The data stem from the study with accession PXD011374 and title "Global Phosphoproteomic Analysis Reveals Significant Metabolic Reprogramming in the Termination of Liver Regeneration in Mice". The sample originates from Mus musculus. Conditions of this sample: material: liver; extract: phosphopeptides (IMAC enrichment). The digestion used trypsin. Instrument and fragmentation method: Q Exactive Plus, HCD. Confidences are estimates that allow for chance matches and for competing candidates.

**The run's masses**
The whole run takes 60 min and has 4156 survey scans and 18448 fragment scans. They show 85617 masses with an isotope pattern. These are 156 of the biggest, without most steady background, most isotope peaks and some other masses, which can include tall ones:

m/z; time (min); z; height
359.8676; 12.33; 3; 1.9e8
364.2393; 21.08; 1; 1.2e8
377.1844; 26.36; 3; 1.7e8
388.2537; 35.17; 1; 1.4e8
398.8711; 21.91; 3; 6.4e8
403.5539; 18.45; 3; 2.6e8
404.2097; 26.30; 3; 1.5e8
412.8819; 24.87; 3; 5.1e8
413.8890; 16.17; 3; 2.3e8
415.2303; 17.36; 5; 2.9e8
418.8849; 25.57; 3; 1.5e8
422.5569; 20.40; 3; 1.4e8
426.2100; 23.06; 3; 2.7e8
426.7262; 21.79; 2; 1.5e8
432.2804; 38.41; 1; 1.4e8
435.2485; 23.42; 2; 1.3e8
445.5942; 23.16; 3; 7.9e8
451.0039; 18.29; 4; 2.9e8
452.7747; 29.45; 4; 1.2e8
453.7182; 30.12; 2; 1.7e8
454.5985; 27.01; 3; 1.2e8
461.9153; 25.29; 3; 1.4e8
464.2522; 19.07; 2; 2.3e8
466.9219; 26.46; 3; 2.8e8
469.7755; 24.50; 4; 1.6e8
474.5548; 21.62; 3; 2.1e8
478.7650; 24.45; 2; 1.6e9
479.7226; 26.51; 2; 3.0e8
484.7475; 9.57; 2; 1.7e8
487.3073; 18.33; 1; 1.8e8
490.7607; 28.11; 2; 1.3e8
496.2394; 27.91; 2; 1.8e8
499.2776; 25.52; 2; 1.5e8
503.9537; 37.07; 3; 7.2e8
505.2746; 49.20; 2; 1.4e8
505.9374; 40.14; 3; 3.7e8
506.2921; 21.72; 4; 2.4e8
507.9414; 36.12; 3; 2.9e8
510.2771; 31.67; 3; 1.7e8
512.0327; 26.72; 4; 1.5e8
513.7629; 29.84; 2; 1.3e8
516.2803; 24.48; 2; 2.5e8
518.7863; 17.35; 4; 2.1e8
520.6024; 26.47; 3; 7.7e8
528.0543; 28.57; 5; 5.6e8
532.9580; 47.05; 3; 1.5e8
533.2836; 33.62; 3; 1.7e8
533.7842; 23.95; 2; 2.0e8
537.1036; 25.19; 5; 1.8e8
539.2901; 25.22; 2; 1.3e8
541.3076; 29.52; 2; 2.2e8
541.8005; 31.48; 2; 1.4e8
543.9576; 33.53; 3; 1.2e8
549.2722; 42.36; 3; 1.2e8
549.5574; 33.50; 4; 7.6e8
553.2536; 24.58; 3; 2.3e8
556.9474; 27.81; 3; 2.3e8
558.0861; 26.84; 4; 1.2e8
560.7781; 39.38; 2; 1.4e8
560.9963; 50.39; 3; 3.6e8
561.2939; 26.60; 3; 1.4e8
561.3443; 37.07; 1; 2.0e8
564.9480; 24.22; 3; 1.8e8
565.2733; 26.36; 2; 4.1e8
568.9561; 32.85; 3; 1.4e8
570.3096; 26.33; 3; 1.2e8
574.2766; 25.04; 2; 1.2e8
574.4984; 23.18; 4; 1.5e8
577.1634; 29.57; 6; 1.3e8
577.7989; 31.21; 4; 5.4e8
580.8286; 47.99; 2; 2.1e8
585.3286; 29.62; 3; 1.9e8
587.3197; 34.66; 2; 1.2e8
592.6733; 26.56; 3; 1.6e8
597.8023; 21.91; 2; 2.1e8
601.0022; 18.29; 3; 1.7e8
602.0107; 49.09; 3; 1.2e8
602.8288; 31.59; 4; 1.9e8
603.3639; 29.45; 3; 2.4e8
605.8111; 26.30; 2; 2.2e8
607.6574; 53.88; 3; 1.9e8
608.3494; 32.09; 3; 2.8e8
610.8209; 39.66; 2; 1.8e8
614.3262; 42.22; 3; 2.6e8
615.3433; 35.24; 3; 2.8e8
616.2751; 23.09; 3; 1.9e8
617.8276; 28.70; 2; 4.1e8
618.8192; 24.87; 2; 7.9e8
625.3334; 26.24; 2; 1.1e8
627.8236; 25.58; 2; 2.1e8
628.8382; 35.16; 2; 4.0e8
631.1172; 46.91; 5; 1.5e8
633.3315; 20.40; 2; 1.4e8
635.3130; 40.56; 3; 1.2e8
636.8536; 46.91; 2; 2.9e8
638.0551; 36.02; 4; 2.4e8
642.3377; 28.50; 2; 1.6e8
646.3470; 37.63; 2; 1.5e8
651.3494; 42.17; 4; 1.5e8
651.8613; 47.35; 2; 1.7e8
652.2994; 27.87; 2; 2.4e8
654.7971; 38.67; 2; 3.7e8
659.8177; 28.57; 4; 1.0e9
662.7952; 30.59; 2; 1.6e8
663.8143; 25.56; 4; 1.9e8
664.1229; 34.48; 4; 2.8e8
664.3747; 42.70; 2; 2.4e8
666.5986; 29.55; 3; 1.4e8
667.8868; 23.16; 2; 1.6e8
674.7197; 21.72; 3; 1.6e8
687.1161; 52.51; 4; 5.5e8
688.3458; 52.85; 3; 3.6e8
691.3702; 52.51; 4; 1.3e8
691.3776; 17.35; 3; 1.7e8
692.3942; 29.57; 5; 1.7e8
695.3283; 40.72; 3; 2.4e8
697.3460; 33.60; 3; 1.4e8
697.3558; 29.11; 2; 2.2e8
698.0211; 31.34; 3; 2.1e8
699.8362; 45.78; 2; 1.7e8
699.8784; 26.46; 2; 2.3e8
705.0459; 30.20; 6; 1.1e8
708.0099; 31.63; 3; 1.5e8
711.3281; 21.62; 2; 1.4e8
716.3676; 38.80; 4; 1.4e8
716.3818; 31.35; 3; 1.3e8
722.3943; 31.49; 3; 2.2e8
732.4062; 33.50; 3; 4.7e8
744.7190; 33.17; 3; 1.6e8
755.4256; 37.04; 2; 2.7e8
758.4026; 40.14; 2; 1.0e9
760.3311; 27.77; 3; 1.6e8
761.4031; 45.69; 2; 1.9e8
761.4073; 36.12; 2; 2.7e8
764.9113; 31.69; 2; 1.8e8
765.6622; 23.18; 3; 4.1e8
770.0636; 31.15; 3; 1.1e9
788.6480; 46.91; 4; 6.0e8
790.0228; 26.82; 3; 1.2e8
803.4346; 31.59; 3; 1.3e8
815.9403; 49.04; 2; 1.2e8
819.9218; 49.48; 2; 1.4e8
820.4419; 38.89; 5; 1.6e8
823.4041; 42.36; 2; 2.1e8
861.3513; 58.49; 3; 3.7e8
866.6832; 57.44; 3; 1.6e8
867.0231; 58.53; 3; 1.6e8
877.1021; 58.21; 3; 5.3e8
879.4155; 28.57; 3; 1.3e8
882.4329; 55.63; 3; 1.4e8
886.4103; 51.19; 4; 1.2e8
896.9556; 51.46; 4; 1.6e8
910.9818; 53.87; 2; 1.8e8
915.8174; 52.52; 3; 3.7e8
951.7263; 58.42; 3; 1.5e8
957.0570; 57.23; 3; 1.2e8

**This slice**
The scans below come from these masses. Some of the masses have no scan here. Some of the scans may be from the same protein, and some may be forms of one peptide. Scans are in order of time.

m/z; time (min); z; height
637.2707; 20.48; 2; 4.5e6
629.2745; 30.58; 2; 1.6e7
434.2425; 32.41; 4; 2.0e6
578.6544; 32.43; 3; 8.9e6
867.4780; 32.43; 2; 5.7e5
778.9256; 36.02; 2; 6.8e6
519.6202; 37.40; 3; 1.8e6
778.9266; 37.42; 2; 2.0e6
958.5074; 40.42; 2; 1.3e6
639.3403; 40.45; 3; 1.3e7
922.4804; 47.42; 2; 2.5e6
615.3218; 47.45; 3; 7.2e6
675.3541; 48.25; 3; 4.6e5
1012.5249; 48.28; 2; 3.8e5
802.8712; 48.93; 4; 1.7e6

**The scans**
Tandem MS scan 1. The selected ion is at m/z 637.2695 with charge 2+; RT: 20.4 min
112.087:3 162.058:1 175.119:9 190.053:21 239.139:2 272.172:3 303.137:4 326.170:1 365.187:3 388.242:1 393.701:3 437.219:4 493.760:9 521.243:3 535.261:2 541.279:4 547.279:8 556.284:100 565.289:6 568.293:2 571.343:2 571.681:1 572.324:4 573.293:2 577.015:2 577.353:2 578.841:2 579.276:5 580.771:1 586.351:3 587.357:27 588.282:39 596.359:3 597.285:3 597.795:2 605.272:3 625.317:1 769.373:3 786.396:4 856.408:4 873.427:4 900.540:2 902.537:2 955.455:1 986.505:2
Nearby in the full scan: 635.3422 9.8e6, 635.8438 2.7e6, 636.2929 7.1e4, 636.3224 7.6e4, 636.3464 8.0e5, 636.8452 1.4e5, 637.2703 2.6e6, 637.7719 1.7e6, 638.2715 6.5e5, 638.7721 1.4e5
Peak labels: y1 175.12, y3 388.24, b1 190.05, b2 303.14, y7-H3PO4++ 365.19, y8-H3PO4 786.40, y8-H3PO4++ 393.70, y9-H3PO4 873.43, y9-H3PO4++ 437.22, y10-H3PO4 986.51, y10-H3PO4++ 493.76, b2-CH4SO 239.14, b3-CH4SO 326.17, a1 162.06, parent-H3PO4++ 588.28, parent-CH4SO++ 605.27, imm R-NH3 112.09
Proposed sequence: (+42.01)-M(+15.99)LSGSGS(+79.97)QGRR (confidence 55%); or (+42.01)-M(+15.99)LSGS(+79.97)GSQGRR (confidence 45%)
Same sequence; the site is what is uncertain.
Source protein: Caldesmon 1 (Cald1, D3Z6I7)

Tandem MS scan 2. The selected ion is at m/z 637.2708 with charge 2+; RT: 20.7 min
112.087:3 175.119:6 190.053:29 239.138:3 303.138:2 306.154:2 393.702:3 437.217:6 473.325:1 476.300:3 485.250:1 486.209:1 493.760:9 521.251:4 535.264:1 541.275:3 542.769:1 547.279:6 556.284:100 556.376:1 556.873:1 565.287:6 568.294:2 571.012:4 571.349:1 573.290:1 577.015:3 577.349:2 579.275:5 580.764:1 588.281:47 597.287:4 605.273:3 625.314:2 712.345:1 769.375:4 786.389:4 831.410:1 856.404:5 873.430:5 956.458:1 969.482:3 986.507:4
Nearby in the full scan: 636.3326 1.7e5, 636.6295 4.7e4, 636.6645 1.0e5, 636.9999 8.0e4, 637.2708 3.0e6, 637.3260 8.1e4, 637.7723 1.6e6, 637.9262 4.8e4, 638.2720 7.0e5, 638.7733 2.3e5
Peak labels: y1 175.12, y9++ 486.21, b1 190.05, b2 303.14, y8-H3PO4 786.39, y8-H3PO4++ 393.70, y9-H3PO4 873.43, y9-H3PO4++ 437.22, y10-H3PO4 986.51, y10-H3PO4++ 493.76, b2-CH4SO 239.14, parent-H3PO4++ 588.28, parent-CH4SO++ 605.27, imm R-NH3 112.09
Proposed sequence: (+42.01)-M(+15.99)LSGSGS(+79.97)QGRR (confidence 55%); or (+42.01)-M(+15.99)LSGS(+79.97)GSQGRR (confidence 35%)
Same sequence; the site is what is uncertain.
Source protein: Caldesmon 1 (Cald1, D3Z6I7)

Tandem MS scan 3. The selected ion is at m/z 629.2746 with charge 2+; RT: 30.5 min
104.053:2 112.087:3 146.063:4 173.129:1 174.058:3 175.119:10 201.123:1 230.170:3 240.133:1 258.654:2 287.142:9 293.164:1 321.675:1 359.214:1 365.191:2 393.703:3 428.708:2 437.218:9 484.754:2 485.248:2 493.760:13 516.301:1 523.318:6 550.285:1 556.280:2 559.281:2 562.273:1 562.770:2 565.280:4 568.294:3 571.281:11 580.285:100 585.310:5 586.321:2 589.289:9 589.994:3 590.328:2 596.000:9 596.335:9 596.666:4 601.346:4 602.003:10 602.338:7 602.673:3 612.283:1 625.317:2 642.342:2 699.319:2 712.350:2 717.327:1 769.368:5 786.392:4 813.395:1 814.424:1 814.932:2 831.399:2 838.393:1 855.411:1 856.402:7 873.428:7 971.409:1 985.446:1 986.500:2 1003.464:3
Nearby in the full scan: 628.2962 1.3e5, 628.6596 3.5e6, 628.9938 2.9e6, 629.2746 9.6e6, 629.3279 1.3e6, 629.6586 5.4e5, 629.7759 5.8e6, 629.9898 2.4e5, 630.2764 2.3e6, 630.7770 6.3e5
Peak labels: y1 175.12, y4 516.30, y9 971.41, b1 174.06, b2 287.14, y5-H3PO4++ 293.16, y6-H3PO4 642.34, y6-H3PO4++ 321.68, y7-H3PO4++ 365.19, y8-H3PO4 786.39, y8-H3PO4++ 393.70, y9-H3PO4 873.43, y9-H3PO4++ 437.22, y10-H3PO4++ 493.76, b10-H3PO4 985.45, a1 146.06, parent-H3PO4++ 580.29, internal LS-CO 173.13, internal LS 201.12, imm M 104.05, imm R-NH3 112.09
Proposed sequence: (+42.01)-MLSGSGS(+79.97)QGRR (confidence 98%)
Source protein: Caldesmon 1 (Cald1, D3Z6I7)

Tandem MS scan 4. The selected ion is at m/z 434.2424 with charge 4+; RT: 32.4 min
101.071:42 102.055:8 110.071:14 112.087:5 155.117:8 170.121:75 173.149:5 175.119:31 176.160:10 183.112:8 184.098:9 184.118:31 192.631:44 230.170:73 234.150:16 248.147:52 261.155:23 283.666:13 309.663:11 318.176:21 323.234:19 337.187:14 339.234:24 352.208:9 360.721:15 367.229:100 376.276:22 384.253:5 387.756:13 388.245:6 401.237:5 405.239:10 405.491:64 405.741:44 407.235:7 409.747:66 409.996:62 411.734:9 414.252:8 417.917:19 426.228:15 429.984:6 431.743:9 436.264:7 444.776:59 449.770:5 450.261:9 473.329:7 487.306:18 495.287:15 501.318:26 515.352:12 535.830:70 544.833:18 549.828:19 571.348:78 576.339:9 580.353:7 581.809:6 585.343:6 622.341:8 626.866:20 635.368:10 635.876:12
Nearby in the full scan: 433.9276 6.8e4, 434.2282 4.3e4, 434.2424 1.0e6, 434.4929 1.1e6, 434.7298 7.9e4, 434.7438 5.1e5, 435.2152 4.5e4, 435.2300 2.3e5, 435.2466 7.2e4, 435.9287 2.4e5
Peak labels: y1 175.12, y3++ 323.23, y4++ 387.76, y5++ 444.78, y6++ 501.32, b1 367.23, b1++ 184.12, b2 495.29, b2++ 248.15, b3++ 283.67, y2-NH3 515.35, y5-NH3++ 436.26, y7-H3PO4++ 535.83, y8-H3PO4++ 571.35, b4-H3PO4++ 318.18, b6-H3PO4++ 431.74, a1 339.23, parent-H3PO4++++ 409.75, parent-NH3++++ 429.98, imm Q 101.07, imm E 102.06, imm H 110.07, imm R-NH3 112.09, intact tag 230.17, parent-H3PO4++++ isotope 410.00
Proposed sequence: (+229.16)-HQAS(+79.97)INELK(+229.16)R (confidence 99%)
Source protein: Band 4.1-like protein 1 (Epb41l1, Q9Z2H5)

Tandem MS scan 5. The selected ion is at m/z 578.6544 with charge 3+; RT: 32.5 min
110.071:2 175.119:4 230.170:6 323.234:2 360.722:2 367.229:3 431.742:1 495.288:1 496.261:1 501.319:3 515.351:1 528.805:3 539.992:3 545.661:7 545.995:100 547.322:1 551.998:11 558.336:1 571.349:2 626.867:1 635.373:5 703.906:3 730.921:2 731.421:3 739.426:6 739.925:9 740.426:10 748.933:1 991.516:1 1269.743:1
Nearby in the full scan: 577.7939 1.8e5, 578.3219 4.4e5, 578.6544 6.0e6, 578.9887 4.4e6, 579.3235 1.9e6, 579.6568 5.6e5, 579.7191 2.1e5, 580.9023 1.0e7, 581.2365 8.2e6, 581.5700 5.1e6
Same neutral mass as scan 4, in a different charge state and at about the same time. Recurring here: that scan's b1, b2, y1, y3++ and y6++.
Peak labels: y1 175.12, y3++ 323.23, y6++ 501.32, b1 367.23, b2 495.29, y2-NH3 515.35, y8-H3PO4++ 571.35, y9-H3PO4 1269.74, y9-H3PO4++ 635.37, b6-H3PO4++ 431.74, b7-H3PO4 991.52, b7-H3PO4++ 496.26, parent-H3PO4+++ 546.00, imm H 110.07, intact tag 230.17
Proposed sequence: (+229.16)-HQAS(+79.97)INELK(+229.16)R (confidence 99%)
Source protein: Band 4.1-like protein 1 (Epb41l1, Q9Z2H5)

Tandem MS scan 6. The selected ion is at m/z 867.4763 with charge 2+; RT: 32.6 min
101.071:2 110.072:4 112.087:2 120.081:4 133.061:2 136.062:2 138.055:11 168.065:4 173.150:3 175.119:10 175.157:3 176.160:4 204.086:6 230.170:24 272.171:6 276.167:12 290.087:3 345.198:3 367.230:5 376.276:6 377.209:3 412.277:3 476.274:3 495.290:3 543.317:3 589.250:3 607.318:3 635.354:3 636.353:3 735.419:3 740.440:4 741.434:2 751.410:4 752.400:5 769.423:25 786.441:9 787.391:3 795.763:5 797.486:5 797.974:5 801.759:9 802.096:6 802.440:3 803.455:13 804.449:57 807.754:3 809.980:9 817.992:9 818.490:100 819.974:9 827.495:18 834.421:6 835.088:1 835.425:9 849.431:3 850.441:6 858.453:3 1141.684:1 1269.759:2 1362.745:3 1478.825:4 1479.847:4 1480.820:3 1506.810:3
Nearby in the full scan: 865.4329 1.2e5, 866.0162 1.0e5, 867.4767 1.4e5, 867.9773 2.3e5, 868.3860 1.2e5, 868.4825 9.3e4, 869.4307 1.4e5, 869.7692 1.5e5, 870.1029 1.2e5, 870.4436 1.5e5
Same neutral mass as scan 4, at another charge and at about the same time. Recurring here: that scan's b1, b2 and y1.
Peak labels: y1 175.12, b1 367.23, b2 495.29, y8-H3PO4 1141.68, y9-H3PO4 1269.76, b4-H3PO4 635.35, parent-H3PO4++ 818.49, imm Q 101.07, imm H 110.07, imm R-NH3 112.09, intact tag 230.17
Proposed sequence: (+229.16)-HQAS(+79.97)INELK(+229.16)R (confidence 90%)
Source protein: Band 4.1-like protein 1 (Epb41l1, Q9Z2H5)

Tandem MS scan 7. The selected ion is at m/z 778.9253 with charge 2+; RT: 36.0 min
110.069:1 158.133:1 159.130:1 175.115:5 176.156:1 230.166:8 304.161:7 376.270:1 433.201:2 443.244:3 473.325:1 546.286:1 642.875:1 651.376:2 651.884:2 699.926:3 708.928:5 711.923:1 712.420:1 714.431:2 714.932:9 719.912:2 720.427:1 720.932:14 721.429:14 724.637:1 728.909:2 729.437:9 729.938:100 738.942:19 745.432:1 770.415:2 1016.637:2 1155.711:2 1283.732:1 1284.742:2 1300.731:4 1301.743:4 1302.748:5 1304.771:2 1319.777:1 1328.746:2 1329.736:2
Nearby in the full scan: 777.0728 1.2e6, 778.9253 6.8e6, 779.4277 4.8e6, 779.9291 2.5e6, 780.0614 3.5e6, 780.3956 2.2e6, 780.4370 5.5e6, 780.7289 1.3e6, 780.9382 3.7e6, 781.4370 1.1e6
Peak labels: y2 304.16, y3 433.20, y4 546.29, y6 1016.64, b3-H3PO4 443.24, b7-H3PO4 1155.71, b8-H3PO4 1284.74, b8-H3PO4++ 642.88, parent-H3PO4++ 729.94, parent-NH3++ 770.42, internal K(+229.16)IEE 729.44
Proposed sequence: (+229.16)-GSS(+79.97)LK(+229.16)IEER (confidence 55%); or (+229.16)-GS(+79.97)SLK(+229.16)IEER (confidence 40%)
Same sequence; the site is what is uncertain.
Source protein: Caldesmon 1 (Cald1, D3Z6I7)

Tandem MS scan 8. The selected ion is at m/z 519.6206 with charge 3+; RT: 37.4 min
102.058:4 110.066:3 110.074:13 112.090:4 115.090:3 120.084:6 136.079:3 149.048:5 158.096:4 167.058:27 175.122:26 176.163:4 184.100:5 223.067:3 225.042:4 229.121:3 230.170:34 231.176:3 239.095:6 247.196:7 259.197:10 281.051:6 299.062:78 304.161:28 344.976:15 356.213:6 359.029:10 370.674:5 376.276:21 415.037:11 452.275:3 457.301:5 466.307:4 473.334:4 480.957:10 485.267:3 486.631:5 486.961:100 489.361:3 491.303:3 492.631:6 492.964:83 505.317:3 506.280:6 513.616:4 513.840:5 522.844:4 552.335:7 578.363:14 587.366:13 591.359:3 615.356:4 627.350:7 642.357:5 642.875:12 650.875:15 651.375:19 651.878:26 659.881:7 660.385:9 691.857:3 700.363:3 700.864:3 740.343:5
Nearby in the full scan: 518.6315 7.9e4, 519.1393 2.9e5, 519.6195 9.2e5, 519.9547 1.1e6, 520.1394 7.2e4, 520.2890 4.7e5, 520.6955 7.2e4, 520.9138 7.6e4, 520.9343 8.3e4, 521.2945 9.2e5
Peak labels: y1 175.12, y2 304.16, y5++ 452.28, y7++ 552.34, b5++ 506.28, b7++ 627.35, b2-H3PO4 356.21, b5-H3PO4++ 457.30, b6-H3PO4++ 513.84, b7-H3PO4++ 578.36, b8-H3PO4++ 642.88, a1 259.20, parent-H3PO4+++ 486.96, parent-H2O+++ 513.62, intact tag 230.17
Proposed sequence: (+229.16)-GS(+79.97)SLK(+229.16)IEER (confidence 95%)
Source protein: Caldesmon 1 (Cald1, D3Z6I7)

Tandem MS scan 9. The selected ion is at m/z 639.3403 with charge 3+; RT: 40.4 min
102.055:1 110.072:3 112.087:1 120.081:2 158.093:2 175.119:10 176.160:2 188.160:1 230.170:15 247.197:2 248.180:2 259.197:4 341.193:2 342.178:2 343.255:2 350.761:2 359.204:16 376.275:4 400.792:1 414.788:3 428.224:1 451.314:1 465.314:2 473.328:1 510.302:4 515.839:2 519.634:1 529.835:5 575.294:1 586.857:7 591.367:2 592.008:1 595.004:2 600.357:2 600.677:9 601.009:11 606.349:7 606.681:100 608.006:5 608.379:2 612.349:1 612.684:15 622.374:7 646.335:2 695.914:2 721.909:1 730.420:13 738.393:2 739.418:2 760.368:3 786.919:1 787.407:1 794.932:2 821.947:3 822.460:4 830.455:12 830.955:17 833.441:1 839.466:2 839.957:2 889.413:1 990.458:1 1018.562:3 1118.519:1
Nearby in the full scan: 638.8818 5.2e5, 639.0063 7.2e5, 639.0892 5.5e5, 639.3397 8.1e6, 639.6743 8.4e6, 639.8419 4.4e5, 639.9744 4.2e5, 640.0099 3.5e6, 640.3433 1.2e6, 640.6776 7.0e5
Peak labels: y1 175.12, y3 359.20, b1 343.26, b2++ 350.76, b3++ 414.79, b4++ 465.31, b5++ 529.84, b6++ 586.86, b7++ 622.37, b8++ 695.91, y1-NH3 158.09, y3-H2O 341.19, y3-NH3 342.18, y4-H3PO4 428.22, y5-H3PO4 575.29, y6-H3PO4 646.34, y7-H3PO4 760.37, y8-H3PO4 889.41, y9-H3PO4 990.46, y10-H3PO4 1118.52, y11-H3PO4++ 738.39, b9-H3PO4++ 730.42, b11-H3PO4++ 822.46, parent-H3PO4+++ 606.68, imm E 102.06, imm R-NH3 112.09, imm F 120.08, intact tag 230.17
Proposed sequence: (+229.16)-LK(+229.16)QTENAFS(+79.97)PSR (confidence 99%)
Source protein: a variant or close relative of Caldesmon 1 (Cald1, D3Z6I7)

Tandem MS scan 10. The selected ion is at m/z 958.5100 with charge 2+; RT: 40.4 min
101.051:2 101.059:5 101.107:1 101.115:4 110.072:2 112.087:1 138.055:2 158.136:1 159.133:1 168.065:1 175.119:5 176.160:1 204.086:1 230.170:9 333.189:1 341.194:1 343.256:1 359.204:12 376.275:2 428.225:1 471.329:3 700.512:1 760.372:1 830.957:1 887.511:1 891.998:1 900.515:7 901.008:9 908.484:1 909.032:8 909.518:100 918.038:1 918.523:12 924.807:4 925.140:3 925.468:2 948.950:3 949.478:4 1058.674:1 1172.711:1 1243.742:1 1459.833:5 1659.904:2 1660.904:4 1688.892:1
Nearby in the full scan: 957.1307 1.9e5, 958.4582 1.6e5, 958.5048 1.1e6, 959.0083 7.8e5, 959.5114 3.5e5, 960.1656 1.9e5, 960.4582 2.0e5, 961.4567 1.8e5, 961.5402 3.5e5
The same neutral mass as scan 9, in a different charge state and at about the same time. The peaks in common include scan 9's b1, y1 and y3.
Peak labels: y1 175.12, y3 359.20, b1 343.26, b2 700.51, b5 1058.67, b6 1172.71, b7 1243.74, y3-H2O 341.19, y4-H3PO4 428.23, y7-H3PO4 760.37, b9-H3PO4 1459.83, parent-H3PO4++ 909.52, imm R-NH3 112.09, intact tag 230.17
Proposed sequence: (+229.16)-LK(+229.16)QTENAFS(+79.97)PSR (confidence 99%)
Source protein: a variant or close relative of Caldesmon 1 (Cald1, D3Z6I7)

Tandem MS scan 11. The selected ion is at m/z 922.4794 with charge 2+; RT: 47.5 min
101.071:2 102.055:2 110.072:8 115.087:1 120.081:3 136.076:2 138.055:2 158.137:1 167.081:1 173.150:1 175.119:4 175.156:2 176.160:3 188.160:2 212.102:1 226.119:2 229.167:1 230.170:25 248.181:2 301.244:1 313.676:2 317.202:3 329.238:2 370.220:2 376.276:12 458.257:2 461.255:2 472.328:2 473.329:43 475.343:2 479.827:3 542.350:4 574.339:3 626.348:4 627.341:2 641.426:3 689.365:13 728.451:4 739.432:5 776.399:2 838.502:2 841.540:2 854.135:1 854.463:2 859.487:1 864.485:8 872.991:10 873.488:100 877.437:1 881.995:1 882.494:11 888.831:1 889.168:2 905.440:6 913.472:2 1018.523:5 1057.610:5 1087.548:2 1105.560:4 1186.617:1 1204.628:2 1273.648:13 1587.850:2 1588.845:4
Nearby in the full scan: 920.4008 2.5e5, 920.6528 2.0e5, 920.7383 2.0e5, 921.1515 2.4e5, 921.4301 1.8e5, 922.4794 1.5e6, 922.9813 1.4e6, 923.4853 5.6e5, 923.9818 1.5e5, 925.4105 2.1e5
Peak labels: y1 376.28, y2 473.33, b1 317.20, b3 461.26, b4 574.34, b5 689.37, b6 776.40, b7 905.44, b8 1018.52, b9 1105.56, b10 1204.63, y3-H3PO4 542.35, y5-H3PO4 728.45, y6-H3PO4 841.54, y8-H3PO4 1057.61, b9-H2O 1087.55, b10-H2O 1186.62, b11-H3PO4 1273.65, parent-H3PO4++ 873.49, parent-H2O++ 913.47, imm E 102.06, intact tag 230.17
Proposed sequence: (+229.16)-SGSLDSELSVS(+79.97)PK(+229.16) (confidence 99%)
Source protein: A-kinase anchor protein 13 (Akap13, E9Q394)

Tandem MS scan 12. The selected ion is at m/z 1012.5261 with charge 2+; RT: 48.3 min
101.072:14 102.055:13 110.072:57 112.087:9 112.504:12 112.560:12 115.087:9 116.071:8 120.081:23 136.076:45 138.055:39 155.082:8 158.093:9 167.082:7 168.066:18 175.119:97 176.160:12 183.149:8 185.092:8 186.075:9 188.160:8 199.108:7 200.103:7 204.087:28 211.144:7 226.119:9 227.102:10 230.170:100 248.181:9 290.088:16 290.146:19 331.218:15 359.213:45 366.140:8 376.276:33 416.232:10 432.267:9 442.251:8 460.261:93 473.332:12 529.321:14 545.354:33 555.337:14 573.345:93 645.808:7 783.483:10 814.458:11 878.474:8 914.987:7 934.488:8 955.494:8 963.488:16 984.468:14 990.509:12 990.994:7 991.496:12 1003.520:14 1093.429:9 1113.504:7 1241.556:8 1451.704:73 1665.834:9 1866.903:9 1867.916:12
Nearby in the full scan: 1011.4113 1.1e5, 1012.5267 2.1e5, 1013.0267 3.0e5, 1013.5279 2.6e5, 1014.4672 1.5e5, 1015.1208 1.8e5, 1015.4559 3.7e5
Peak labels: y1 175.12, y2 290.15, y8 984.47, y9 1113.50, y10 1241.56, y12 1451.70, y14 1665.83, b1 359.21, b2 460.26, b3 573.35, b5 783.48, y1-NH3 158.09, b2-H2O 442.25, b3-H2O 555.34, a1 331.22, a2 432.27, a3 545.35, parent-H2O++ 1003.52, internal IP-CO 183.15, internal IP 211.14, imm Q 101.07, imm E 102.06, imm R-NH3 112.09, imm Y 136.08, intact tag 230.17
Proposed sequence: (+229.16)-ETIPLQESTLYTEDR (confidence 99%)
Source protein: Palmitoyl-protein thioesterase 1 (Ppt1, O88531)

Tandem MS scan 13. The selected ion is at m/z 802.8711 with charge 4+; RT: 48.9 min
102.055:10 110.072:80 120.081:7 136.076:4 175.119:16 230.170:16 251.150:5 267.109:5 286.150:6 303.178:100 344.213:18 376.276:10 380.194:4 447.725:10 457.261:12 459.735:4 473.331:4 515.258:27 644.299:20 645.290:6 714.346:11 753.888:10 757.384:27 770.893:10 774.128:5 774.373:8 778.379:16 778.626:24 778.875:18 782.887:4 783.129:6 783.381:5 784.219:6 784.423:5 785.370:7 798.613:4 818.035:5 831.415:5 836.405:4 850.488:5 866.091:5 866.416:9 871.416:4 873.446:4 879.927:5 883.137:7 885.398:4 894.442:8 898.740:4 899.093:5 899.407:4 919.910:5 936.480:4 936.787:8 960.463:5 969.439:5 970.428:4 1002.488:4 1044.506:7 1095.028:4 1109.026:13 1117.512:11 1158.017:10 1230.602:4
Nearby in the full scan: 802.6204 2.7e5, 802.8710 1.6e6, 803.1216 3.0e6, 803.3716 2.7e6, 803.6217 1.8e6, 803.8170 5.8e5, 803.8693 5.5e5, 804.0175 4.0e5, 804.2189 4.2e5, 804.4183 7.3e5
Peak labels: y1 175.12, y2 303.18, y4 515.26, y5 644.30, y6 757.38, y7 894.44, y7++ 447.73, b1 344.21, b6 831.42, b7 960.46, b13++ 885.40, b18++ 1158.02, b19+++ 818.04, b21+++ 898.74, b23+++ 969.44, y2-NH3 286.15, b11-H3PO4++ 714.35, b12-H3PO4++ 770.89, b13-H3PO4++ 836.41, b14-H3PO4++ 879.93, b14-H2O++ 919.91, b17-H3PO4++ 1044.51, b18-H3PO4++ 1109.03, parent-H3PO4++++ 778.38, parent-NH3++++ 798.61, internal HL 251.15, internal EH 267.11, internal EHL 380.19, imm E 102.06, imm H 110.07, imm F 120.08, intact tag 230.17, parent-H3PO4++++ isotope 778.63, parent-H3PO4++++ 2nd isotope 778.88
Proposed sequence: (+229.16)-NPFGGEEQRNS(+79.97)LMSLSEEHLEPDQR (confidence 99%)
Source protein: A-kinase anchor protein 13 (Akap13, E9Q394)

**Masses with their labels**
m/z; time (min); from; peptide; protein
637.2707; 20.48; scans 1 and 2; (+42.01)-M(+15.99)LSGSGS(+79.97)QGRR (site uncertain); Cald1
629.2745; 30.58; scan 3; (+42.01)-MLSGSGS(+79.97)QGRR; Cald1
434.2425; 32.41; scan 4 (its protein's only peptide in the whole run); (+229.16)-HQAS(+79.97)INELK(+229.16)R; Epb41l1 (rests on one peptide)
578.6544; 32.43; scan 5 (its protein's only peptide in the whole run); (+229.16)-HQAS(+79.97)INELK(+229.16)R; Epb41l1 (rests on one peptide)
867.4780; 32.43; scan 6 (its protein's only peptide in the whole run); (+229.16)-HQAS(+79.97)INELK(+229.16)R; Epb41l1 (rests on one peptide)
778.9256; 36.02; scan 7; (+229.16)-GSS(+79.97)LK(+229.16)IEER (site uncertain); Cald1
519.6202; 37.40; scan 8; (+229.16)-GS(+79.97)SLK(+229.16)IEER; Cald1
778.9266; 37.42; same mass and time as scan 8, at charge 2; (+229.16)-GS(+79.97)SLK(+229.16)IEER; Cald1
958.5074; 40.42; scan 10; (+229.16)-LK(+229.16)QTENAFS(+79.97)PSR; a variant or close relative of Cald1
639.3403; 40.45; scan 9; (+229.16)-LK(+229.16)QTENAFS(+79.97)PSR; a variant or close relative of Cald1
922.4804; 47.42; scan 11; (+229.16)-SGSLDSELSVS(+79.97)PK(+229.16); Akap13
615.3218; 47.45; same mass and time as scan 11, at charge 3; (+229.16)-SGSLDSELSVS(+79.97)PK(+229.16); Akap13
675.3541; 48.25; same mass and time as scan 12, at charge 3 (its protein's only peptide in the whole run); (+229.16)-ETIPLQESTLYTEDR; Ppt1 (rests on one peptide)
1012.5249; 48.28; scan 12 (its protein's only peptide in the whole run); (+229.16)-ETIPLQESTLYTEDR; Ppt1 (rests on one peptide)
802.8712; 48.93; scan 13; (+229.16)-NPFGGEEQRNS(+79.97)LMSLSEEHLEPDQR; Akap13

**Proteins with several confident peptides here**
- Scans 1, 2, 3, 7, 8, 9 and 10: 3 peptides of Caldesmon 1 (Cald1, D3Z6I7) or of its close relatives.
- Scans 11 and 13: 2 peptides of A-kinase anchor protein 13 (Akap13, E9Q394). These scans cover residues 1598-1622 and 2682-2694 of its 2776 residues.